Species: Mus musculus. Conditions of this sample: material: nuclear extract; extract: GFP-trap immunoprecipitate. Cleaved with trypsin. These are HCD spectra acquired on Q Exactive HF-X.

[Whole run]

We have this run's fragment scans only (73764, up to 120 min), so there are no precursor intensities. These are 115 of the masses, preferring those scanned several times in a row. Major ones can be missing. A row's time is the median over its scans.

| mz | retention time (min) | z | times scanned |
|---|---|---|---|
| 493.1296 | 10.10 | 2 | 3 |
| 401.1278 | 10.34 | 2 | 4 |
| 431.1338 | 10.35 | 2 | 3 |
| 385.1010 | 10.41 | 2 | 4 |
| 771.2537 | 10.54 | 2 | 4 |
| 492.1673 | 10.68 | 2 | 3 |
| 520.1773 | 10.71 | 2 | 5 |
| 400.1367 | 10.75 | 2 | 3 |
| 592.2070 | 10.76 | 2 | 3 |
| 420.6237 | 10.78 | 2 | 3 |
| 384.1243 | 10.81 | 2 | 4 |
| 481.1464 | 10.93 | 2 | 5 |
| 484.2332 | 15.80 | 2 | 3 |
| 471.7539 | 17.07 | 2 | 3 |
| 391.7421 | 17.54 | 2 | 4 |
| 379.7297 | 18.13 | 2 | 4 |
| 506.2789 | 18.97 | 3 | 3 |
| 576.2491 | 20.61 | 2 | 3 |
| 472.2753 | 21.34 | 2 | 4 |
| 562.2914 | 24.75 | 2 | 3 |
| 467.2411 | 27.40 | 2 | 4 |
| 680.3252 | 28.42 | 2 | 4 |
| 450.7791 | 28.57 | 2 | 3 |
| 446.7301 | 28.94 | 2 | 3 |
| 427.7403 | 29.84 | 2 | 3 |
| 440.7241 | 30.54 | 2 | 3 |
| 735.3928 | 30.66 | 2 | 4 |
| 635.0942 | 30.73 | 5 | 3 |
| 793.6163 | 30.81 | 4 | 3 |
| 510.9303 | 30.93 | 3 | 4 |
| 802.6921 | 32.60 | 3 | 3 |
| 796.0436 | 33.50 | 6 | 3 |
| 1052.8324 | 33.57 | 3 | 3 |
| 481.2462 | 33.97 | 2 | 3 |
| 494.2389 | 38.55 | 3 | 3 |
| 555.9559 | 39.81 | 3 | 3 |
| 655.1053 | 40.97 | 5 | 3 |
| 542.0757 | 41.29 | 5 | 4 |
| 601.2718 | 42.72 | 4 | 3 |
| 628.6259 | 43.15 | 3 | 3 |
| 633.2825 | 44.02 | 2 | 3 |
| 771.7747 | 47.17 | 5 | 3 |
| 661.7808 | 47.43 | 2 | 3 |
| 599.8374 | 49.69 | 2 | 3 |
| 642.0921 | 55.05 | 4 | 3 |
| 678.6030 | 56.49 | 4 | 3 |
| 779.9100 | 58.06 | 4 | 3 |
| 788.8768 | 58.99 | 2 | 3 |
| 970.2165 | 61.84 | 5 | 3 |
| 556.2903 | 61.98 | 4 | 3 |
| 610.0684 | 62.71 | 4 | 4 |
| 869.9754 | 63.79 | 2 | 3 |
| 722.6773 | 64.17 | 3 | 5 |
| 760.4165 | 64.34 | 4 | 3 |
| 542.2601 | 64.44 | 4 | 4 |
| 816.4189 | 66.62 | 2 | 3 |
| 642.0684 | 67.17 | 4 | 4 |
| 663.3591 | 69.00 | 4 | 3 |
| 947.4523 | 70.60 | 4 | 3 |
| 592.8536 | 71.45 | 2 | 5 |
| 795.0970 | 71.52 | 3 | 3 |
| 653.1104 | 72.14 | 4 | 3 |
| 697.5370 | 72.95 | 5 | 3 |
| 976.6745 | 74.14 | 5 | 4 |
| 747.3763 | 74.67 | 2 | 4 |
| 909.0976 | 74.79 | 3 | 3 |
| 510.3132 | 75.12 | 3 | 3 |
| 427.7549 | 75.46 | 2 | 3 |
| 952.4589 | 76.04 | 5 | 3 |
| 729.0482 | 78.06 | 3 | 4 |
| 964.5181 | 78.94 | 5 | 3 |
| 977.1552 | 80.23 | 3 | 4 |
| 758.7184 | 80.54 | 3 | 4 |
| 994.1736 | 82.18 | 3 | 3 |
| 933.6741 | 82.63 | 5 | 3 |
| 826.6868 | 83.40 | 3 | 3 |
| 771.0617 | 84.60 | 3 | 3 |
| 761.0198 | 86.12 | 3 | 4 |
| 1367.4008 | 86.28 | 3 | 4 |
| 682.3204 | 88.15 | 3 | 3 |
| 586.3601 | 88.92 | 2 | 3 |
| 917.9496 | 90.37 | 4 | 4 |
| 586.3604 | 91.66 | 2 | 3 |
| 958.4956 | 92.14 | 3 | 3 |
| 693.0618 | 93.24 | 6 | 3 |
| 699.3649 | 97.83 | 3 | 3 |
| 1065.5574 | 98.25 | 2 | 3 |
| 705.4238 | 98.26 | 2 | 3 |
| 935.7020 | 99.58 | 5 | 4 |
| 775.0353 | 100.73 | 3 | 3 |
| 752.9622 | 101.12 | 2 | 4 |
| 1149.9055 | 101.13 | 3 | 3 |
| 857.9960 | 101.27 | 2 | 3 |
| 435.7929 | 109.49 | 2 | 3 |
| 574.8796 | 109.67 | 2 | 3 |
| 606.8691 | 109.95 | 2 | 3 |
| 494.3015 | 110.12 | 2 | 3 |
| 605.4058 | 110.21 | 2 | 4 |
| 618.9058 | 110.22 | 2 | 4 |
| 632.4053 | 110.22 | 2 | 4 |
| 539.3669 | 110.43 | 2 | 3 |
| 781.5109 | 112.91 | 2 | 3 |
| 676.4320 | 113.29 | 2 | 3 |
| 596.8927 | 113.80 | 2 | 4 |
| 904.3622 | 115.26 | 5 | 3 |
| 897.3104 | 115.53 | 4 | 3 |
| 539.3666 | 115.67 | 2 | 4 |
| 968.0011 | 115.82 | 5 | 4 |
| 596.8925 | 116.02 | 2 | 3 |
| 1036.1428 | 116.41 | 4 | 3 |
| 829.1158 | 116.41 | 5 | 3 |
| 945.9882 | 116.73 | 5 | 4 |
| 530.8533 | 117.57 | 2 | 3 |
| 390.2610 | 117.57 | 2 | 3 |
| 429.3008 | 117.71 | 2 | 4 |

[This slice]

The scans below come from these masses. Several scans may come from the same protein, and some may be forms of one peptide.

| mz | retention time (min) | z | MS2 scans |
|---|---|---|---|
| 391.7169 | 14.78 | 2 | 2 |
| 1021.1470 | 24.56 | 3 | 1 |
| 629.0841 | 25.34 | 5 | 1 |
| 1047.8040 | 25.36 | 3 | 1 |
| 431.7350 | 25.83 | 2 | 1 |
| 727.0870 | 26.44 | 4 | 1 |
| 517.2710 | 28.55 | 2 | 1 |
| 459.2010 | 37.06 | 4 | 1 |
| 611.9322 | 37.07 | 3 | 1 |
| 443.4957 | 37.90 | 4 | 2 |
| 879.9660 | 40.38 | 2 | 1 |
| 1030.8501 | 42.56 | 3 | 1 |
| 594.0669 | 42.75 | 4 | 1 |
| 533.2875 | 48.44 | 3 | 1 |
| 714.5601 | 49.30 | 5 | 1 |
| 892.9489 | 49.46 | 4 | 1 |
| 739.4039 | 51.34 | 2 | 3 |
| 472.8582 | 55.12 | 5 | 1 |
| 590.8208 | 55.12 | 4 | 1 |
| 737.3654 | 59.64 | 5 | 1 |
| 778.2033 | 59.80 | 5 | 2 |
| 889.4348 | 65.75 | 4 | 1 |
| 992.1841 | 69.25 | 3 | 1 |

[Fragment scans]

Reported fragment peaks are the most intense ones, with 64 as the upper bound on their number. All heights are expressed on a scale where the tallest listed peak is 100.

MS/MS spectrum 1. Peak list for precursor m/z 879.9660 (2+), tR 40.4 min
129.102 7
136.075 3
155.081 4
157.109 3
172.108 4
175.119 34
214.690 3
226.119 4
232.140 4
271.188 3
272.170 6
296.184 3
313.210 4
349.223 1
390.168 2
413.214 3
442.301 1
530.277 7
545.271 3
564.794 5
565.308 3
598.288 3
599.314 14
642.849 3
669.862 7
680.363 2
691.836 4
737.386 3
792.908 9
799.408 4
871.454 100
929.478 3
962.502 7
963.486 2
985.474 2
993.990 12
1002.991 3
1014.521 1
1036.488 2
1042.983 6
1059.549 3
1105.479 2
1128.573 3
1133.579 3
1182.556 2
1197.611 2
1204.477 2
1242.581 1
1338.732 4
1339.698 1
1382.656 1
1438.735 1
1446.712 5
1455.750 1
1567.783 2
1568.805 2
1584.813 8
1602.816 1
What each peak is:
| m/z | ion |
|---|---|
| 175.119 | y1 |
| 545.271 | y5 |
| 1036.488 | y9 |
| 1446.712 | y13 |
| 1602.816 | y14 |
| 313.210 | b2 |
| 1455.750 | b13 |
| 1584.813 | b14 |
| 792.908 | b14(2+) |
| 157.109 | y1-18 |
| 296.184 | b2-17 |
| 599.314 | b10-17(2+) |
| 1438.735 | b13-17 |
| 1567.783 | b14-17 |
| 871.454 | parent-17(2+) |
| 155.081 | internal-PG |
| 226.119 | internal-QP |
Assignment: RRPSLLSEFQPGSER
Certainty: 90%

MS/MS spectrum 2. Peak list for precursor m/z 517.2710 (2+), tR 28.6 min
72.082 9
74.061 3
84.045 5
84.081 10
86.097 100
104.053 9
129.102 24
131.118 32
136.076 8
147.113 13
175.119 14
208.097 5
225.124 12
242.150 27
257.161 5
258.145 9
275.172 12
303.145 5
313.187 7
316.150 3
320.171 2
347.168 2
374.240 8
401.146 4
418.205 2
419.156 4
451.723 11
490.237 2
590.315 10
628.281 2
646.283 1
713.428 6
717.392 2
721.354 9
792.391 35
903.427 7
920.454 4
What each peak is:
| m/z | ion |
|---|---|
| 147.113 | y1 |
| 275.172 | y2 |
| 374.240 | y3 |
| 590.315 | y5 |
| 721.354 | y6 |
| 792.391 | y7 |
| 920.454 | y8 |
| 242.150 | b2 |
| 313.187 | b3 |
| 129.102 | y1-18 |
| 257.161 | y2-18 |
| 258.145 | y2-17 |
| 903.427 | y8-17 |
| 451.723 | y8-18(2+) |
| 225.124 | b2-17 |
| 316.150 | internal-SEV |
| 419.156 | internal-AMSE |
| 72.082 | imm. V |
| 84.045 | imm. E-18 |
| 84.081 | imm. K-17 |
| 86.097 | imm. L/I |
| 104.053 | imm. M |
Assignment: IQAMSEVQK
Certainty: 99%

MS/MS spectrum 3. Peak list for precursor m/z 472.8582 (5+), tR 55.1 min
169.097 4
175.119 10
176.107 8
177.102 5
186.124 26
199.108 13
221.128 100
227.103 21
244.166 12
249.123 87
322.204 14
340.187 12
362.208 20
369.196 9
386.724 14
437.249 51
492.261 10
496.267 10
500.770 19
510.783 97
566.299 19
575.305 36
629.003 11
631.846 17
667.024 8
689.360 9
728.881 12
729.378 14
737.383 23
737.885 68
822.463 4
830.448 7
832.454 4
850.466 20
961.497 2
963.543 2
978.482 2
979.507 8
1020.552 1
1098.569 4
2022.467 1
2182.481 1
What each peak is:
| m/z | ion |
|---|---|
| 175.119 | y1 |
| 322.204 | y5(2+) |
| 386.724 | y6(2+) |
| 437.249 | y7(2+) |
| 1020.552 | y8 |
| 510.783 | y8(2+) |
| 575.305 | y9(2+) |
| 631.846 | y10(2+) |
| 689.360 | y11(2+) |
| 737.885 | y12(2+) |
| 492.261 | y12(3+) |
| 830.448 | y14(2+) |
| 667.024 | y17(3+) |
| 249.123 | b2 |
| 362.208 | b3 |
| 566.299 | y9-18(2+) |
| 728.881 | y12-18(2+) |
| 221.128 | a2 |
| 186.124 | internal-GK |
| 199.108 | internal-PE-28 |
| 227.103 | internal-PE |
| 340.187 | internal-LPE |
| 729.378 | y12-18(2+) 13C |
Assignment: TFLPELGKPDIEFTESKRPR
Certainty: 99%

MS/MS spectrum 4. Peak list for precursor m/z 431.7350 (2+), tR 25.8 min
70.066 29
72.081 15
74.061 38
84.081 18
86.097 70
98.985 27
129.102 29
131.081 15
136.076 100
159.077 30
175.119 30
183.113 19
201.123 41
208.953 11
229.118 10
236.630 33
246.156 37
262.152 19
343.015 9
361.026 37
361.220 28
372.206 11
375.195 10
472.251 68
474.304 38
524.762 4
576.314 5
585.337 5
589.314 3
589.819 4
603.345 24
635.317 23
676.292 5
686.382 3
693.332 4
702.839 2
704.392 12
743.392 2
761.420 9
What each peak is:
| m/z | ion |
|---|---|
| 175.119 | y1 |
| 262.152 | y2 |
| 361.220 | y3 |
| 474.304 | y4 |
| 603.345 | y5 |
| 704.392 | y6 |
| 761.420 | y7 |
| 159.077 | b2 |
| 585.337 | y5-18 |
| 686.382 | y6-18 |
| 372.206 | y7-18(2+) |
| 74.061 | a1 |
| 131.081 | a2 |
| 72.081 | imm. V |
| 86.097 | imm. L/I |
Assignment: TGTELVSR
Certainty: 99%

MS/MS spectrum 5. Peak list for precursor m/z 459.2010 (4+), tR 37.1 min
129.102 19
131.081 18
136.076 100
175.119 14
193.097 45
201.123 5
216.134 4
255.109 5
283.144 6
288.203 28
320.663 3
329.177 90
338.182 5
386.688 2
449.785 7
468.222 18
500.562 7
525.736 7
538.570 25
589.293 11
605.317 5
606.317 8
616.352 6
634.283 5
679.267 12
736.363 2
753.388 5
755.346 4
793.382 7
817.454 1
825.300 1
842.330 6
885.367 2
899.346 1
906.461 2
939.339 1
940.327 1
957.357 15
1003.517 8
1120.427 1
What each peak is:
| m/z | ion |
|---|---|
| 175.119 | y1 |
| 338.182 | y2 |
| 329.177 | y4(2+) |
| 386.688 | y5(2+) |
| 468.222 | y6(2+) |
| 525.736 | y7(2+) |
| 538.570 | y11(3+) |
| 899.346 | b7 |
| 320.663 | y4-17(2+) |
| 755.346 | y5-17 |
| 193.097 | a2 |
| 136.076 | imm. Y |
Assignment: GYDRYEDYDYRYR
Certainty: 99%

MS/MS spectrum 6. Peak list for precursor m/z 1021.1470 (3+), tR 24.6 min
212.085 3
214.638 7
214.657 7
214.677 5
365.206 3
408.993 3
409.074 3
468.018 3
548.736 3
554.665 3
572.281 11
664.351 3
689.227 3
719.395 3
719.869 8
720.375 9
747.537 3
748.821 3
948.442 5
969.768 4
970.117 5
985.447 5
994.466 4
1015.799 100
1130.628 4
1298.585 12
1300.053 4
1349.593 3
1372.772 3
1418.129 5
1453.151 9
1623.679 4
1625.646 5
What each peak is:
| m/z | ion |
|---|---|
| 1623.679 | y23 |
| 1298.585 | y32(2+) |
| 1453.151 | y35(2+) |
| 365.206 | b3 |
| 664.351 | b6 |
| 719.869 | b13(2+) |
| 1349.593 | b32-18(2+) |
| 720.375 | b13(2+) 13C |
Assignment: RAHTPTPGIYMGRPTHSGGGGGGGGGGGGGGGGGGR
Certainty: 60%

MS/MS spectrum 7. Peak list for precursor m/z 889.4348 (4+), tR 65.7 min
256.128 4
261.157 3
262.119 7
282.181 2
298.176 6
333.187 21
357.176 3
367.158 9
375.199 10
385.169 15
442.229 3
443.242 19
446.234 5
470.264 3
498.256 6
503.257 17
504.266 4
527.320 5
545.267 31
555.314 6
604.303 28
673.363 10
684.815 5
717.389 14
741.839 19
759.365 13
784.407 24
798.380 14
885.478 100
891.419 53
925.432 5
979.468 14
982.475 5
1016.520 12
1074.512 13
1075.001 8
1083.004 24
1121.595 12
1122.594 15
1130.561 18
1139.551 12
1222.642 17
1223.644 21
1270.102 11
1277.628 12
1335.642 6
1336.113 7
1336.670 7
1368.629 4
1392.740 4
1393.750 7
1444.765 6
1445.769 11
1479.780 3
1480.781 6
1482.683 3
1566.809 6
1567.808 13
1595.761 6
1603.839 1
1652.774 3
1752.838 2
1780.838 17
What each peak is:
| m/z | ion |
|---|---|
| 261.157 | y3 |
| 375.199 | y5 |
| 446.234 | y6 |
| 503.257 | y7 |
| 604.303 | y8 |
| 717.389 | y9 |
| 885.478 | y11 |
| 443.242 | y11(2+) |
| 1016.520 | y12 |
| 1130.561 | y13 |
| 1277.628 | y14 |
| 979.468 | b8 |
| 1368.629 | b11 |
| 684.815 | b11(2+) |
| 1482.683 | b12 |
| 741.839 | b12(2+) |
| 1595.761 | b13 |
| 798.380 | b13(2+) |
| 1652.774 | b14 |
| 1780.838 | b15 |
| 1083.004 | b19(2+) |
| 1139.551 | b20(2+) |
| 1270.102 | b22(2+) |
| 1752.838 | a15 |
| 256.128 | internal-PGT |
| 262.119 | internal-FN |
| 282.181 | internal-PAI |
| 385.169 | internal-PGTE |
| 498.256 | internal-PGTEI |
Assignment: LNTHNRNEPEYNIGQPGTEIFNMPAITGAGGGGK
Certainty: 99%

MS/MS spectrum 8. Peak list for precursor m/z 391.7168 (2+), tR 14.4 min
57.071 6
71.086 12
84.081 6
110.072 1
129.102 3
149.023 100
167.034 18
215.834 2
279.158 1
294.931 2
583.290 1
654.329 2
What each peak is:
| m/z | ion |
|---|---|
| 583.290 | y5 |
| 654.329 | y6 |
| 84.081 | imm. K-17 |
| 110.072 | imm. H |
Assignment: KAEAAHR
Certainty: 90%

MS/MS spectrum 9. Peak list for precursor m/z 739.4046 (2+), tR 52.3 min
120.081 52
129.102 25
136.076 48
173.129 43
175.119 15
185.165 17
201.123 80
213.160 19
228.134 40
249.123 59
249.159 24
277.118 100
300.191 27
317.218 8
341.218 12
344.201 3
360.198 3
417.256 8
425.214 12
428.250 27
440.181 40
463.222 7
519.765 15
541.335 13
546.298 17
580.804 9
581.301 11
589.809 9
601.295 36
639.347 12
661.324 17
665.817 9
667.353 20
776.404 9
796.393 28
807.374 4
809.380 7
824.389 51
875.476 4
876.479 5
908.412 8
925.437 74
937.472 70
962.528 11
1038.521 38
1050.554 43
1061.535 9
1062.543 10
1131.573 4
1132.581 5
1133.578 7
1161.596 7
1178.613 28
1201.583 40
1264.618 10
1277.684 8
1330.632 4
What each peak is:
| m/z | ion |
|---|---|
| 417.256 | y3 |
| 546.298 | y4 |
| 661.324 | y5 |
| 824.389 | y6 |
| 937.472 | y7 |
| 1050.554 | y8 |
| 1178.613 | y9 |
| 589.809 | y9(2+) |
| 1277.684 | y10 |
| 639.347 | y10(2+) |
| 201.123 | b2 |
| 300.191 | b3 |
| 428.250 | b4 |
| 541.335 | b5 |
| 129.102 | y1-18 |
| 1161.596 | y9-17 |
| 580.804 | y9-18(2+) |
| 581.301 | y9-17(2+) |
| 173.129 | a2 |
| 185.165 | internal-IV-28 |
| 213.160 | internal-IV |
| 228.134 | internal-VQ |
| 341.218 | internal-IVQ |
| 136.076 | imm. Y |
Assignment: SIVQIIYDENRK
Certainty: 50%
Lower-ranked matches: SLVQIIYDENRK (prob. 50%)
Leucine and isoleucine cannot be told apart here.

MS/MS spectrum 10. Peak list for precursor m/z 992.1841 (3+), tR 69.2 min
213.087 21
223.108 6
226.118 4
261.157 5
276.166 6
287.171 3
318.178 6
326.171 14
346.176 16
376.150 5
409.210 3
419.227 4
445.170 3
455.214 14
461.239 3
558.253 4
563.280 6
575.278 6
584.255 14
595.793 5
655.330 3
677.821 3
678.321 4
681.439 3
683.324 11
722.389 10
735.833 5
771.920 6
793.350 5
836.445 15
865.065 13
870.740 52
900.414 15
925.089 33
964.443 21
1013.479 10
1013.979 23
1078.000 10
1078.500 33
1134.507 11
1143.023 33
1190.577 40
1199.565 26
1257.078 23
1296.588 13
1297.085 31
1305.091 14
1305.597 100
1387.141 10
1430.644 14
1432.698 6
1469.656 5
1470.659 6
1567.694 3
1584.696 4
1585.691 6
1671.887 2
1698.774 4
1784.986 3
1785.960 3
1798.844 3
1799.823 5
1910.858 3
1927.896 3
What each peak is:
| m/z | ion |
|---|---|
| 276.166 | y2 |
| 575.278 | y5 |
| 1190.577 | y10 |
| 595.793 | y10(2+) |
| 1432.698 | y12 |
| 722.389 | b14(2+) |
| 771.920 | b15(2+) |
| 1671.887 | b16 |
| 836.445 | b16(2+) |
| 558.253 | y5-17 |
Assignment: AEAAHRILEGLGPQVELPLYNQPSDTR
Certainty: 60%
Looks chimeric with: ISYPDLEEVQTLDDTERGSGGFGSTGKN (3+, m/z 991.46): y2 261.157, y3 318.178, y4 419.227, b4 461.239, y6 563.280, y15 1469.656, y16 1584.696

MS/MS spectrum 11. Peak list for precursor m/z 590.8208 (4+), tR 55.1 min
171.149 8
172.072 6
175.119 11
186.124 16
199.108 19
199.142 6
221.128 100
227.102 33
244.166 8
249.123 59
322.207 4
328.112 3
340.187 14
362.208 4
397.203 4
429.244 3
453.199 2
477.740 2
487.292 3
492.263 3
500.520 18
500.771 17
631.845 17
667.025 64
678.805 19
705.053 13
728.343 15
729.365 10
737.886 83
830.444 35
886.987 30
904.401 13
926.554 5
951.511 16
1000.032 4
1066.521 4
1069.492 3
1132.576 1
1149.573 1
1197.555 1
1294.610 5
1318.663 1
The same neutral mass as scan 3, in a different charge state and at about the same time. The peaks in common include scan 3's b3, y1, y5(2+), y10(2+), y12(2+), y12(3+), y14(2+) and y17(3+).
What each peak is:
| m/z | ion |
|---|---|
| 175.119 | y1 |
| 322.207 | y5(2+) |
| 631.845 | y10(2+) |
| 737.886 | y12(2+) |
| 492.263 | y12(3+) |
| 830.444 | y14(2+) |
| 886.987 | y15(2+) |
| 951.511 | y16(2+) |
| 1000.032 | y17(2+) |
| 667.025 | y17(3+) |
| 500.520 | y17(4+) |
| 249.123 | b2 |
| 362.208 | b3 |
| 1132.576 | y9-17 |
| 221.128 | a2 |
| 186.124 | internal-GK |
| 199.108 | internal-PE-28 |
| 227.102 | internal-PE |
| 340.187 | internal-LPE |
| 500.771 | y17(4+) 13C |
Assignment: TFLPELGKPDIEFTESKRPR
Certainty: 90%

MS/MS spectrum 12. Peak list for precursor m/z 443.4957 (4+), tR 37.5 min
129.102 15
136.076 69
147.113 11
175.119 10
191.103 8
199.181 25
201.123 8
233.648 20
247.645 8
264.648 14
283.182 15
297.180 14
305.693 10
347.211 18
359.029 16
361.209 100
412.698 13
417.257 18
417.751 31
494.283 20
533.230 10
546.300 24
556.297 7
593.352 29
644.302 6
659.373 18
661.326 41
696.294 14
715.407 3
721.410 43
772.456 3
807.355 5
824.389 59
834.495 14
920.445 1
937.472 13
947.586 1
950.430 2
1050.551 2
What each peak is:
| m/z | ion |
|---|---|
| 147.113 | y1 |
| 417.257 | y3 |
| 546.300 | y4 |
| 661.326 | y5 |
| 824.389 | y6 |
| 412.698 | y6(2+) |
| 937.472 | y7 |
| 1050.551 | y8 |
| 191.103 | b3(2+) |
| 494.283 | b4 |
| 247.645 | b4(2+) |
| 593.352 | b5 |
| 297.180 | b5(2+) |
| 721.410 | b6 |
| 361.209 | b6(2+) |
| 834.495 | b7 |
| 417.751 | b7(2+) |
| 947.586 | b8 |
| 129.102 | y1-18 |
| 264.648 | y4-18(2+) |
| 644.302 | y5-17 |
| 807.355 | y6-17 |
| 920.445 | y7-17 |
| 201.123 | internal-SI |
| 136.076 | imm. Y |
Assignment: HRSIVQIIYDENRK
Certainty: 50%
Lower-ranked matches: HRSLVQIIYDENRK (prob. 50%)
Leucine and isoleucine cannot be told apart here.

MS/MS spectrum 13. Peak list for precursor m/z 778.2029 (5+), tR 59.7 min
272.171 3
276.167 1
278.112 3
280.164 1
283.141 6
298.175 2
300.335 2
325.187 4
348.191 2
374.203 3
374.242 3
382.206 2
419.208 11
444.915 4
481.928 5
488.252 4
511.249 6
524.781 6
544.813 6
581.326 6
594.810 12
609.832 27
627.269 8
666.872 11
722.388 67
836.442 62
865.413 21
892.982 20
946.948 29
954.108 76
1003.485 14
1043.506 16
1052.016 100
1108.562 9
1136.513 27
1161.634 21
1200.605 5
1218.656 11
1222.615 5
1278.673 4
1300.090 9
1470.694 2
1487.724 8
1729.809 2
What each peak is:
| m/z | ion |
|---|---|
| 374.242 | y3 |
| 594.810 | y9(2+) |
| 1487.724 | y12 |
| 1729.809 | y14 |
| 865.413 | y14(2+) |
| 946.948 | y15(2+) |
| 1003.485 | y16(2+) |
| 1052.016 | y17(2+) |
| 1108.562 | y18(2+) |
| 1222.615 | y20(2+) |
| 524.781 | b10(2+) |
| 1161.634 | b11 |
| 581.326 | b11(2+) |
| 1218.656 | b12 |
| 609.832 | b12(2+) |
| 722.388 | b14(2+) |
| 481.928 | b14(3+) |
| 836.442 | b16(2+) |
| 892.982 | b17(2+) |
| 1470.694 | y12-17 |
| 1043.506 | y17-17(2+) |
| 278.112 | internal-YN |
| 283.141 | internal-GPQ |
| 325.187 | internal-PQV |
| 382.206 | internal-GPQV |
| 488.252 | internal-PLYN |
Assignment: AEAAHRILEGLGPQVELPLYNQPSDTRQYHENIK
Certainty: 90%

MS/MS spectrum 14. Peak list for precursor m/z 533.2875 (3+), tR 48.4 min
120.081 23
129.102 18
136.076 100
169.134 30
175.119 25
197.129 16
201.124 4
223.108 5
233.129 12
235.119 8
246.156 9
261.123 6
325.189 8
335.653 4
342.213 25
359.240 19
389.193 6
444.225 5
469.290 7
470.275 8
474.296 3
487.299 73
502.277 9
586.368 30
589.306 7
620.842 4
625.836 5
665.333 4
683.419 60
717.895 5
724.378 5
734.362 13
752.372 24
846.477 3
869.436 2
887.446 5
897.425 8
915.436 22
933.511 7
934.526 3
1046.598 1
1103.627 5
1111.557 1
What each peak is:
| m/z | ion |
|---|---|
| 175.119 | y1 |
| 246.156 | y2 |
| 359.240 | y3 |
| 487.299 | y4 |
| 586.368 | y5 |
| 683.419 | y6 |
| 342.213 | y6(2+) |
| 846.477 | y7 |
| 933.511 | y8 |
| 1046.598 | y9 |
| 1103.627 | y10 |
| 620.842 | y11(2+) |
| 717.895 | y13(2+) |
| 261.123 | b2 |
| 752.372 | b7 |
| 915.436 | b8 |
| 1111.557 | b10 |
| 469.290 | y4-18 |
| 470.275 | y4-17 |
| 734.362 | b7-18 |
| 897.425 | b8-18 |
| 233.129 | a2 |
| 724.378 | a7 |
| 887.446 | a8 |
| 169.134 | internal-PV-28 |
| 197.129 | internal-PV |
| 201.124 | internal-IS |
| 235.119 | internal-PH |
| 325.189 | internal-PVQ |
| 389.193 | internal-PPHG |
| 502.277 | internal-PPHGI |
| 589.306 | internal-PPHGIS |
| 136.076 | imm. Y |
Assignment: YPPHGISYPVQIAR
Certainty: 99%

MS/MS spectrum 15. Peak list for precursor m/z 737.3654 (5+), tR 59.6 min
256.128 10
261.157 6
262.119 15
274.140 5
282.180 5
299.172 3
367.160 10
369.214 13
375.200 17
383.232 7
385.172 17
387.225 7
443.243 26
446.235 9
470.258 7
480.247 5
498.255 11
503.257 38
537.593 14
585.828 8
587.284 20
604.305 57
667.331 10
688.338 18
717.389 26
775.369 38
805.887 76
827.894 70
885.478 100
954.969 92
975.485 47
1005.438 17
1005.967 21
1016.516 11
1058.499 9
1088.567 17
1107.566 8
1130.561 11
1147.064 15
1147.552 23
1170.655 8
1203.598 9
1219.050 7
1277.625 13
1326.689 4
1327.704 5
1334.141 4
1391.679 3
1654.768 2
Compared with scan 7, this peptide measures about 128.08 Da heavier. The peaks in common include scan 7's y7, y8, y9, y11, y11(2+), y12, y13 and y14. Shifted by that mass, divided by the ion's charge: that scan's b8 to 1107.566 (b9 here), b12(2+) to 805.887 (b13(2+) here), b20(2+) to 1203.598 (b21(2+) here), b22(2+) to 1334.141 (b23(2+) here).
What each peak is:
| m/z | ion |
|---|---|
| 261.157 | y3 |
| 375.200 | y5 |
| 446.235 | y6 |
| 503.257 | y7 |
| 604.305 | y8 |
| 717.389 | y9 |
| 885.478 | y11 |
| 443.243 | y11(2+) |
| 1016.516 | y12 |
| 1130.561 | y13 |
| 1277.625 | y14 |
| 1107.566 | b9 |
| 667.331 | b11(2+) |
| 805.887 | b13(2+) |
| 537.593 | b13(3+) |
| 954.969 | b16(2+) |
| 688.338 | b18(3+) |
| 1203.598 | b21(2+) |
| 1334.141 | b23(2+) |
| 587.284 | y8-17 |
| 256.128 | internal-PGT |
| 262.119 | internal-FN |
| 282.180 | internal-PAI |
| 299.172 | internal-IGQ |
| 383.232 | internal-PAIT |
| 385.172 | internal-PGTE |
| 498.255 | internal-PGTEI |
Assignment: KLNTHNRNEPEYNIGQPGTEIFNMPAITGAGGGGK
Certainty: 90%
Looks chimeric with: SVSLLSLSTPNSNR (2+, m/z 737.90): b3 274.140, b4 387.225, y7 775.369, y9 975.485, y10 1088.567

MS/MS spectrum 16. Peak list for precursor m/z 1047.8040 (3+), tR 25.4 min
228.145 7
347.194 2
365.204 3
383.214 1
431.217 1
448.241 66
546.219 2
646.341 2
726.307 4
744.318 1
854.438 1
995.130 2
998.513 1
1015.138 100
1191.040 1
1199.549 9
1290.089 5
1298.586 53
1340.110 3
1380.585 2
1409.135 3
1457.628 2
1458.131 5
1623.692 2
What each peak is:
| m/z | ion |
|---|---|
| 1623.692 | y23 |
| 1199.549 | y30(2+) |
| 1298.586 | y32(2+) |
| 1457.628 | y34(2+) |
| 228.145 | b2 |
| 365.204 | b3 |
| 546.219 | b4 |
| 744.318 | b6 |
| 1191.040 | y30-17(2+) |
| 1290.089 | y32-17(2+) |
| 1340.110 | y33-98(2+) |
| 1380.585 | y33-17(2+) |
| 347.194 | b3-18 |
| 448.241 | b4-98 |
| 646.341 | b6-98 |
| 726.307 | b6-18 |
| 1015.138 | parent-98(3+) |
| 1458.131 | y34(2+) 13C |
Assignment: RAHT[Phospho]PTPGIYMGRPTHSGGGGGGGGGGGGGGGGGGR
Certainty: 60%

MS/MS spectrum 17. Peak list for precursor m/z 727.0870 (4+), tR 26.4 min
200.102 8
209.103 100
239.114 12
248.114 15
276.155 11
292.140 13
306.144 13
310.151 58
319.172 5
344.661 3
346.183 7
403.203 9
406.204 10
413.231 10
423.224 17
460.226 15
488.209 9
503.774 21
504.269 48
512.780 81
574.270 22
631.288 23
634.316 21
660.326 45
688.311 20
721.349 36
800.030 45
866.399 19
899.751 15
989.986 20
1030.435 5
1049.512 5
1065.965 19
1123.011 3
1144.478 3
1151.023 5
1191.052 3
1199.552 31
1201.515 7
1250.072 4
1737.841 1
What each peak is:
| m/z | ion |
|---|---|
| 346.183 | y4 |
| 403.203 | y5 |
| 460.226 | y6 |
| 574.270 | y8 |
| 631.288 | y9 |
| 688.311 | y10 |
| 344.661 | y10(2+) |
| 1030.435 | y16 |
| 1144.478 | y18 |
| 1201.515 | y19 |
| 1065.965 | y27(2+) |
| 1151.023 | y29(2+) |
| 1199.552 | y30(2+) |
| 800.030 | y30(3+) |
| 1250.072 | y31(2+) |
| 899.751 | y33(3+) |
| 209.103 | b2 |
| 310.151 | b3 |
| 1191.052 | y30-17(2+) |
| 292.140 | b3-18 |
| 239.114 | internal-HT |
Assignment: AHTPTPGIYMGRPTHSGGGGGGGGGGGGGGGGGGR
Certainty: 90%

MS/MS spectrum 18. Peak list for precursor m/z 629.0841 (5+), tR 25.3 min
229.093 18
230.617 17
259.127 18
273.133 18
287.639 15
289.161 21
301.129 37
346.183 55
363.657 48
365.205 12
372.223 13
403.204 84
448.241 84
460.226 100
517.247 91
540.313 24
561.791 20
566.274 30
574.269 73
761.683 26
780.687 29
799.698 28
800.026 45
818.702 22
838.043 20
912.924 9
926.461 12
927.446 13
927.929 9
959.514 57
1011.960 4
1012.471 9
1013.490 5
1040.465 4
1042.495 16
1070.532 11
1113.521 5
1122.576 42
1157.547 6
Against scan 17, the neutral mass is about 236.07 Da heavier. Shared peaks include that scan's y4, y5, y6, y8 and y30(3+).
What each peak is:
| m/z | ion |
|---|---|
| 289.161 | y3 |
| 346.183 | y4 |
| 403.204 | y5 |
| 460.226 | y6 |
| 230.617 | y6(2+) |
| 517.247 | y7 |
| 259.127 | y7(2+) |
| 574.269 | y8 |
| 287.639 | y8(2+) |
| 800.026 | y30(3+) |
| 365.205 | b3 |
| 761.683 | b23(3+) |
| 780.687 | b24(3+) |
| 799.698 | b25(3+) |
| 818.702 | b26(3+) |
| 448.241 | b4-98 |
| 363.657 | b6-18(2+) |
| 229.093 | internal-GGGG |
Assignment: RAHT[Phospho]PTPGIYMGRPTHSGGGGGGGGGGGGGGGGGGR
Certainty: 70%
Lower-ranked matches: RAHTPT[Phospho]PGIYMGRPTHSGGGGGGGGGGGGGGGGGGR (prob. 10%)
The fragments leave the site open.

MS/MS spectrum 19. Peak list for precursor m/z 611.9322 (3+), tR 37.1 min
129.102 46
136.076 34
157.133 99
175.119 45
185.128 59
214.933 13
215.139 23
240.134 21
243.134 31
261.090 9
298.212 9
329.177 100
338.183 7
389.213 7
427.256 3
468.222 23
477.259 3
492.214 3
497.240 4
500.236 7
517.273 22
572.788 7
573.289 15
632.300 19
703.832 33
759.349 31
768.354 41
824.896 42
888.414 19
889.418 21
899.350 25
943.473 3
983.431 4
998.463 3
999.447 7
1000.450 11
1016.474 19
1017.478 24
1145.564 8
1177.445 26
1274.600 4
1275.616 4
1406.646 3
The same neutral mass as scan 5, at another charge and at about the same time. Shared peaks include scan 5's b7, y1, y2, y4(2+) and y6(2+).
What each peak is:
| m/z | ion |
|---|---|
| 175.119 | y1 |
| 338.183 | y2 |
| 329.177 | y4(2+) |
| 468.222 | y6(2+) |
| 492.214 | b4 |
| 899.350 | b7 |
| 1177.445 | b9 |
| 477.259 | y3-17 |
| 136.076 | imm. Y |
Assignment: GYDRYEDYDYRYR
Certainty: 90%
Looks chimeric with: ALIEMEKQQQDQVDR (3+, m/z 610.97): b2 185.128, b3 298.212, y3 389.213, b4 427.256, y4 517.273, y5 632.300, y7 888.414, y8 1016.474

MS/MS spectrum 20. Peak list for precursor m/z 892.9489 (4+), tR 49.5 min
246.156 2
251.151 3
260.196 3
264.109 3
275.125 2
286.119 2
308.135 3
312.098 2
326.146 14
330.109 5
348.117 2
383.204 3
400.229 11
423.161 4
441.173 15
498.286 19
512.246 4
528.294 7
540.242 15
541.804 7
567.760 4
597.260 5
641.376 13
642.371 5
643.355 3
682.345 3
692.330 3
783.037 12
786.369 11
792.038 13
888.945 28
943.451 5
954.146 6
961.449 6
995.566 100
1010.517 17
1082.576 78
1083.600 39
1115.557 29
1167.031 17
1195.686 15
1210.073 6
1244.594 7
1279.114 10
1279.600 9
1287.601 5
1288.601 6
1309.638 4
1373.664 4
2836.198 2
What each peak is:
| m/z | ion |
|---|---|
| 400.229 | y3 |
| 528.294 | y4 |
| 641.376 | y5 |
| 995.566 | y9 |
| 498.286 | y9(2+) |
| 1082.576 | y10 |
| 541.804 | y10(2+) |
| 1195.686 | y11 |
| 1373.664 | y23(2+) |
| 1010.517 | y26(3+) |
| 326.146 | b3 |
| 441.173 | b4 |
| 540.242 | b5 |
| 597.260 | b6 |
| 1115.557 | b10 |
| 943.451 | b16(2+) |
| 792.038 | b20(3+) |
| 1287.601 | b22(2+) |
| 383.204 | y3-17 |
| 308.135 | b3-18 |
| 423.161 | b4-18 |
| 692.330 | b7-18 |
| 1279.114 | b22-17(2+) |
| 512.246 | a5 |
| 251.151 | internal-HL |
| 275.125 | internal-HH |
Assignment: SHTDVGLLEYQHHPRDYTSHLSPGSIIQPQR
Certainty: 90%

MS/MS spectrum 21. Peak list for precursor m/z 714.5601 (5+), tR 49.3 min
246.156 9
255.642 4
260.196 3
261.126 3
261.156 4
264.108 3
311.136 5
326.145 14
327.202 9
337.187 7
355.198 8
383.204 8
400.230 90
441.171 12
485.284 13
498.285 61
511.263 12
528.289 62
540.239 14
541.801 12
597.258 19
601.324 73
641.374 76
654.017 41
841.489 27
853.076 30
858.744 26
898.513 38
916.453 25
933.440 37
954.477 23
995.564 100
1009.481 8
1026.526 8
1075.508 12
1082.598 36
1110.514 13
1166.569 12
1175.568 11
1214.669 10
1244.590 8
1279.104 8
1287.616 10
Same neutral mass as scan 20, at another charge and at about the same time. Recurring here: scan 20's b22(2+), y3, y4, y5, y9, y9(2+), y10 and y10(2+).
What each peak is:
| m/z | ion |
|---|---|
| 400.230 | y3 |
| 528.289 | y4 |
| 641.374 | y5 |
| 841.489 | y7 |
| 898.513 | y8 |
| 995.564 | y9 |
| 498.285 | y9(2+) |
| 1082.598 | y10 |
| 541.801 | y10(2+) |
| 1026.526 | y18(2+) |
| 326.145 | b3 |
| 441.171 | b4 |
| 540.239 | b5 |
| 597.258 | b6 |
| 1075.508 | b18(2+) |
| 1287.616 | b22(2+) |
| 858.744 | b22(3+) |
| 383.204 | y3-17 |
| 511.263 | y4-17 |
| 1110.514 | b19-17(2+) |
| 1279.104 | b22-17(2+) |
| 355.198 | internal-LSPG |
Assignment: SHTDVGLLEYQHHPRDYTSHLSPGSIIQPQR
Certainty: 90%

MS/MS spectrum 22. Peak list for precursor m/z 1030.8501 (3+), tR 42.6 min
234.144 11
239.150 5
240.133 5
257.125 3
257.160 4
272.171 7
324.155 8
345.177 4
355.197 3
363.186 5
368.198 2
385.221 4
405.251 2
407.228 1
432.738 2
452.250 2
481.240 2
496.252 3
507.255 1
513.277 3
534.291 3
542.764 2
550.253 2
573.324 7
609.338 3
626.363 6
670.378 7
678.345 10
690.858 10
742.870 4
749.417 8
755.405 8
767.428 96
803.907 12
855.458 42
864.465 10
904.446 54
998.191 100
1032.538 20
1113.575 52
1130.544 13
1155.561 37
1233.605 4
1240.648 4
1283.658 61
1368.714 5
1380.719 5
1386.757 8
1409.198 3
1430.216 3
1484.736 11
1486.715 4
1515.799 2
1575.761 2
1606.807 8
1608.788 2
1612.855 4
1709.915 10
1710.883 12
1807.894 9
What each peak is:
| m/z | ion |
|---|---|
| 234.144 | y2 |
| 363.186 | y3 |
| 573.324 | y5 |
| 670.378 | y6 |
| 767.428 | y7 |
| 1130.544 | y10 |
| 1484.736 | y13 |
| 742.870 | y13(2+) |
| 1807.894 | y16 |
| 904.446 | y16(2+) |
| 257.160 | b2 |
| 385.221 | b3 |
| 513.277 | b4 |
| 626.363 | b5 |
| 755.405 | b6 |
| 542.764 | b9(2+) |
| 1155.561 | b10 |
| 1283.658 | b11 |
| 1380.719 | b12 |
| 690.858 | b12(2+) |
| 1606.807 | b14 |
| 803.907 | b14(2+) |
| 345.177 | y3-18 |
| 749.417 | y7-18 |
| 1386.757 | y13-98 |
| 1515.799 | y14-98 |
| 1612.855 | y15-98 |
| 1709.915 | y16-98 |
| 855.458 | y16-98(2+) |
| 1368.714 | y25-98(2+) |
| 239.150 | b2-18 |
| 240.133 | b2-17 |
| 496.252 | b4-17 |
| 609.338 | b5-17 |
| 1113.575 | b20-98(2+) |
| 998.191 | parent-98(3+) |
| 257.125 | internal-QQ |
| 324.155 | internal-PPE |
| 355.197 | internal-PEK |
| 405.251 | internal-PPPI |
| 452.250 | internal-KPPE |
| 534.291 | internal-PPPIE |
| 550.253 | internal-PPEPE |
| 678.345 | internal-PPEPEK |
Assignment: KQQQLEEEAAKPPEPEKPVS[Phospho]PPPIESK
Certainty: 98%

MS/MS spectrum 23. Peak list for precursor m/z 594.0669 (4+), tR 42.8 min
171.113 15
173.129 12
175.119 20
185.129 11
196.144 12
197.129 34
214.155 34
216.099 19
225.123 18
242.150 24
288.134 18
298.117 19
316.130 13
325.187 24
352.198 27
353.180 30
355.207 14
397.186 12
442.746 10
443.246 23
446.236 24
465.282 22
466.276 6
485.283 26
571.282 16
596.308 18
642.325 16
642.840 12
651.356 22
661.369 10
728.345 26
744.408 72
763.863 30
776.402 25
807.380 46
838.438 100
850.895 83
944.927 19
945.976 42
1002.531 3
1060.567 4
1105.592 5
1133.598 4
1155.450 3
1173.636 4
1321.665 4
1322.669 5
What each peak is:
| m/z | ion |
|---|---|
| 355.207 | y3 |
| 571.282 | y5 |
| 1060.567 | y9 |
| 1173.636 | y10 |
| 651.356 | y11(2+) |
| 744.408 | y13(2+) |
| 838.438 | y15(2+) |
| 945.976 | y17(2+) |
| 1002.531 | y18(2+) |
| 242.150 | b2 |
| 642.840 | y11-17(2+) |
| 225.123 | b2-17 |
| 352.198 | b4-18 |
| 353.180 | b4-17 |
| 465.282 | b5-18 |
| 214.155 | a2 |
| 171.113 | internal-LG |
| 185.129 | internal-AI |
| 197.129 | internal-VP |
| 216.099 | internal-SQ |
Assignment: QLGAISQGMSVQLRVPHSEHAK
Certainty: 90%

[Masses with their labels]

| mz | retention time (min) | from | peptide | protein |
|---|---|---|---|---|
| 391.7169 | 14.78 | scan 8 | KAEAAHR | Ncor2 |
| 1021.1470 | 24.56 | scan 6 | RAHTPTPGIYMGRPTHSGGGGGGGGGGGGGGGGGGR (uncertain) | a variant or close relative of Tra2a, if the peptide is right |
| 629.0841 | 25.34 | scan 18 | RAHT[Phospho]PTPGIYMGRPTHSGGGGGGGGGGGGGGGGGGR (uncertain) | a variant or close relative of Tra2a, if the peptide is right |
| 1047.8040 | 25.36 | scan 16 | RAHT[Phospho]PTPGIYMGRPTHSGGGGGGGGGGGGGGGGGGR (uncertain) | a variant or close relative of Tra2a, if the peptide is right |
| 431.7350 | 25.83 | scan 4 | TGTELVSR | Cbfa2t2 |
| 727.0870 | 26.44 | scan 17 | AHTPTPGIYMGRPTHSGGGGGGGGGGGGGGGGGGR | a variant or close relative of Tra2a |
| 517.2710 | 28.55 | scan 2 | IQAMSEVQK | Cbfa2t2 |
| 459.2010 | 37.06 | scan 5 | GYDRYEDYDYRYR | a variant or close relative of Tra2a |
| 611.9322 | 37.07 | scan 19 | GYDRYEDYDYRYR | a variant or close relative of Tra2a |
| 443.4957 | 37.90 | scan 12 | HRSIVQIIYDENRK (I or L uncertain) | Ncor2 (or a close relative) |
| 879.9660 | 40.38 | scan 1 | RRPSLLSEFQPGSER | Ncor2 |
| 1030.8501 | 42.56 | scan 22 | KQQQLEEEAAKPPEPEKPVS[Phospho]PPPIESK | Ncor2 |
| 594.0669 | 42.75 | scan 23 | QLGAISQGMSVQLRVPHSEHAK | a variant or close relative of Ncor2 |
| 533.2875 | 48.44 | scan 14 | YPPHGISYPVQIAR | Ncor2 |
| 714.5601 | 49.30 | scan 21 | SHTDVGLLEYQHHPRDYTSHLSPGSIIQPQR | Ncor2 |
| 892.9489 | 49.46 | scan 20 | SHTDVGLLEYQHHPRDYTSHLSPGSIIQPQR | Ncor2 |
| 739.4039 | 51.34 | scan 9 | SIVQIIYDENRK (I or L uncertain) | Ncor2 (or a close relative) |
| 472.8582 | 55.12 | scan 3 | TFLPELGKPDIEFTESKRPR | Ncor2 |
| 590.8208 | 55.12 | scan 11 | TFLPELGKPDIEFTESKRPR | Ncor2 |
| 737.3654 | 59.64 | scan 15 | KLNTHNRNEPEYNIGQPGTEIFNMPAITGAGGGGK | a variant or close relative of Ncor2 |
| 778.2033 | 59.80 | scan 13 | AEAAHRILEGLGPQVELPLYNQPSDTRQYHENIK | Ncor2 |
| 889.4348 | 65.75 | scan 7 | LNTHNRNEPEYNIGQPGTEIFNMPAITGAGGGGK | a variant or close relative of Ncor2 |
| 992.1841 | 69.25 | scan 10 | AEAAHRILEGLGPQVELPLYNQPSDTR (uncertain) | Ncor2, if the peptide is right |

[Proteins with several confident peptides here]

- Scans 1, 3, 7, 8, 9, 11, 12, 13, 14, 15, 20, 21, 22 and 23: 12 peptides of Nuclear receptor corepressor 2 (Ncor2, Q9WU42) or of its close relatives. Scan 10 may belong here too.
- Scans 2 and 4: 2 peptides of Protein CBFA2T2 (Cbfa2t2, O70374). These scans cover residues 390-397 and 441-449 of its 594 residues.
- Scans 5, 17 and 19: 2 peptides of Transformer-2 protein homolog alpha (Tra2a, Q6PFR5) or of its close relatives. Scans 6, 16 and 18 may belong here too.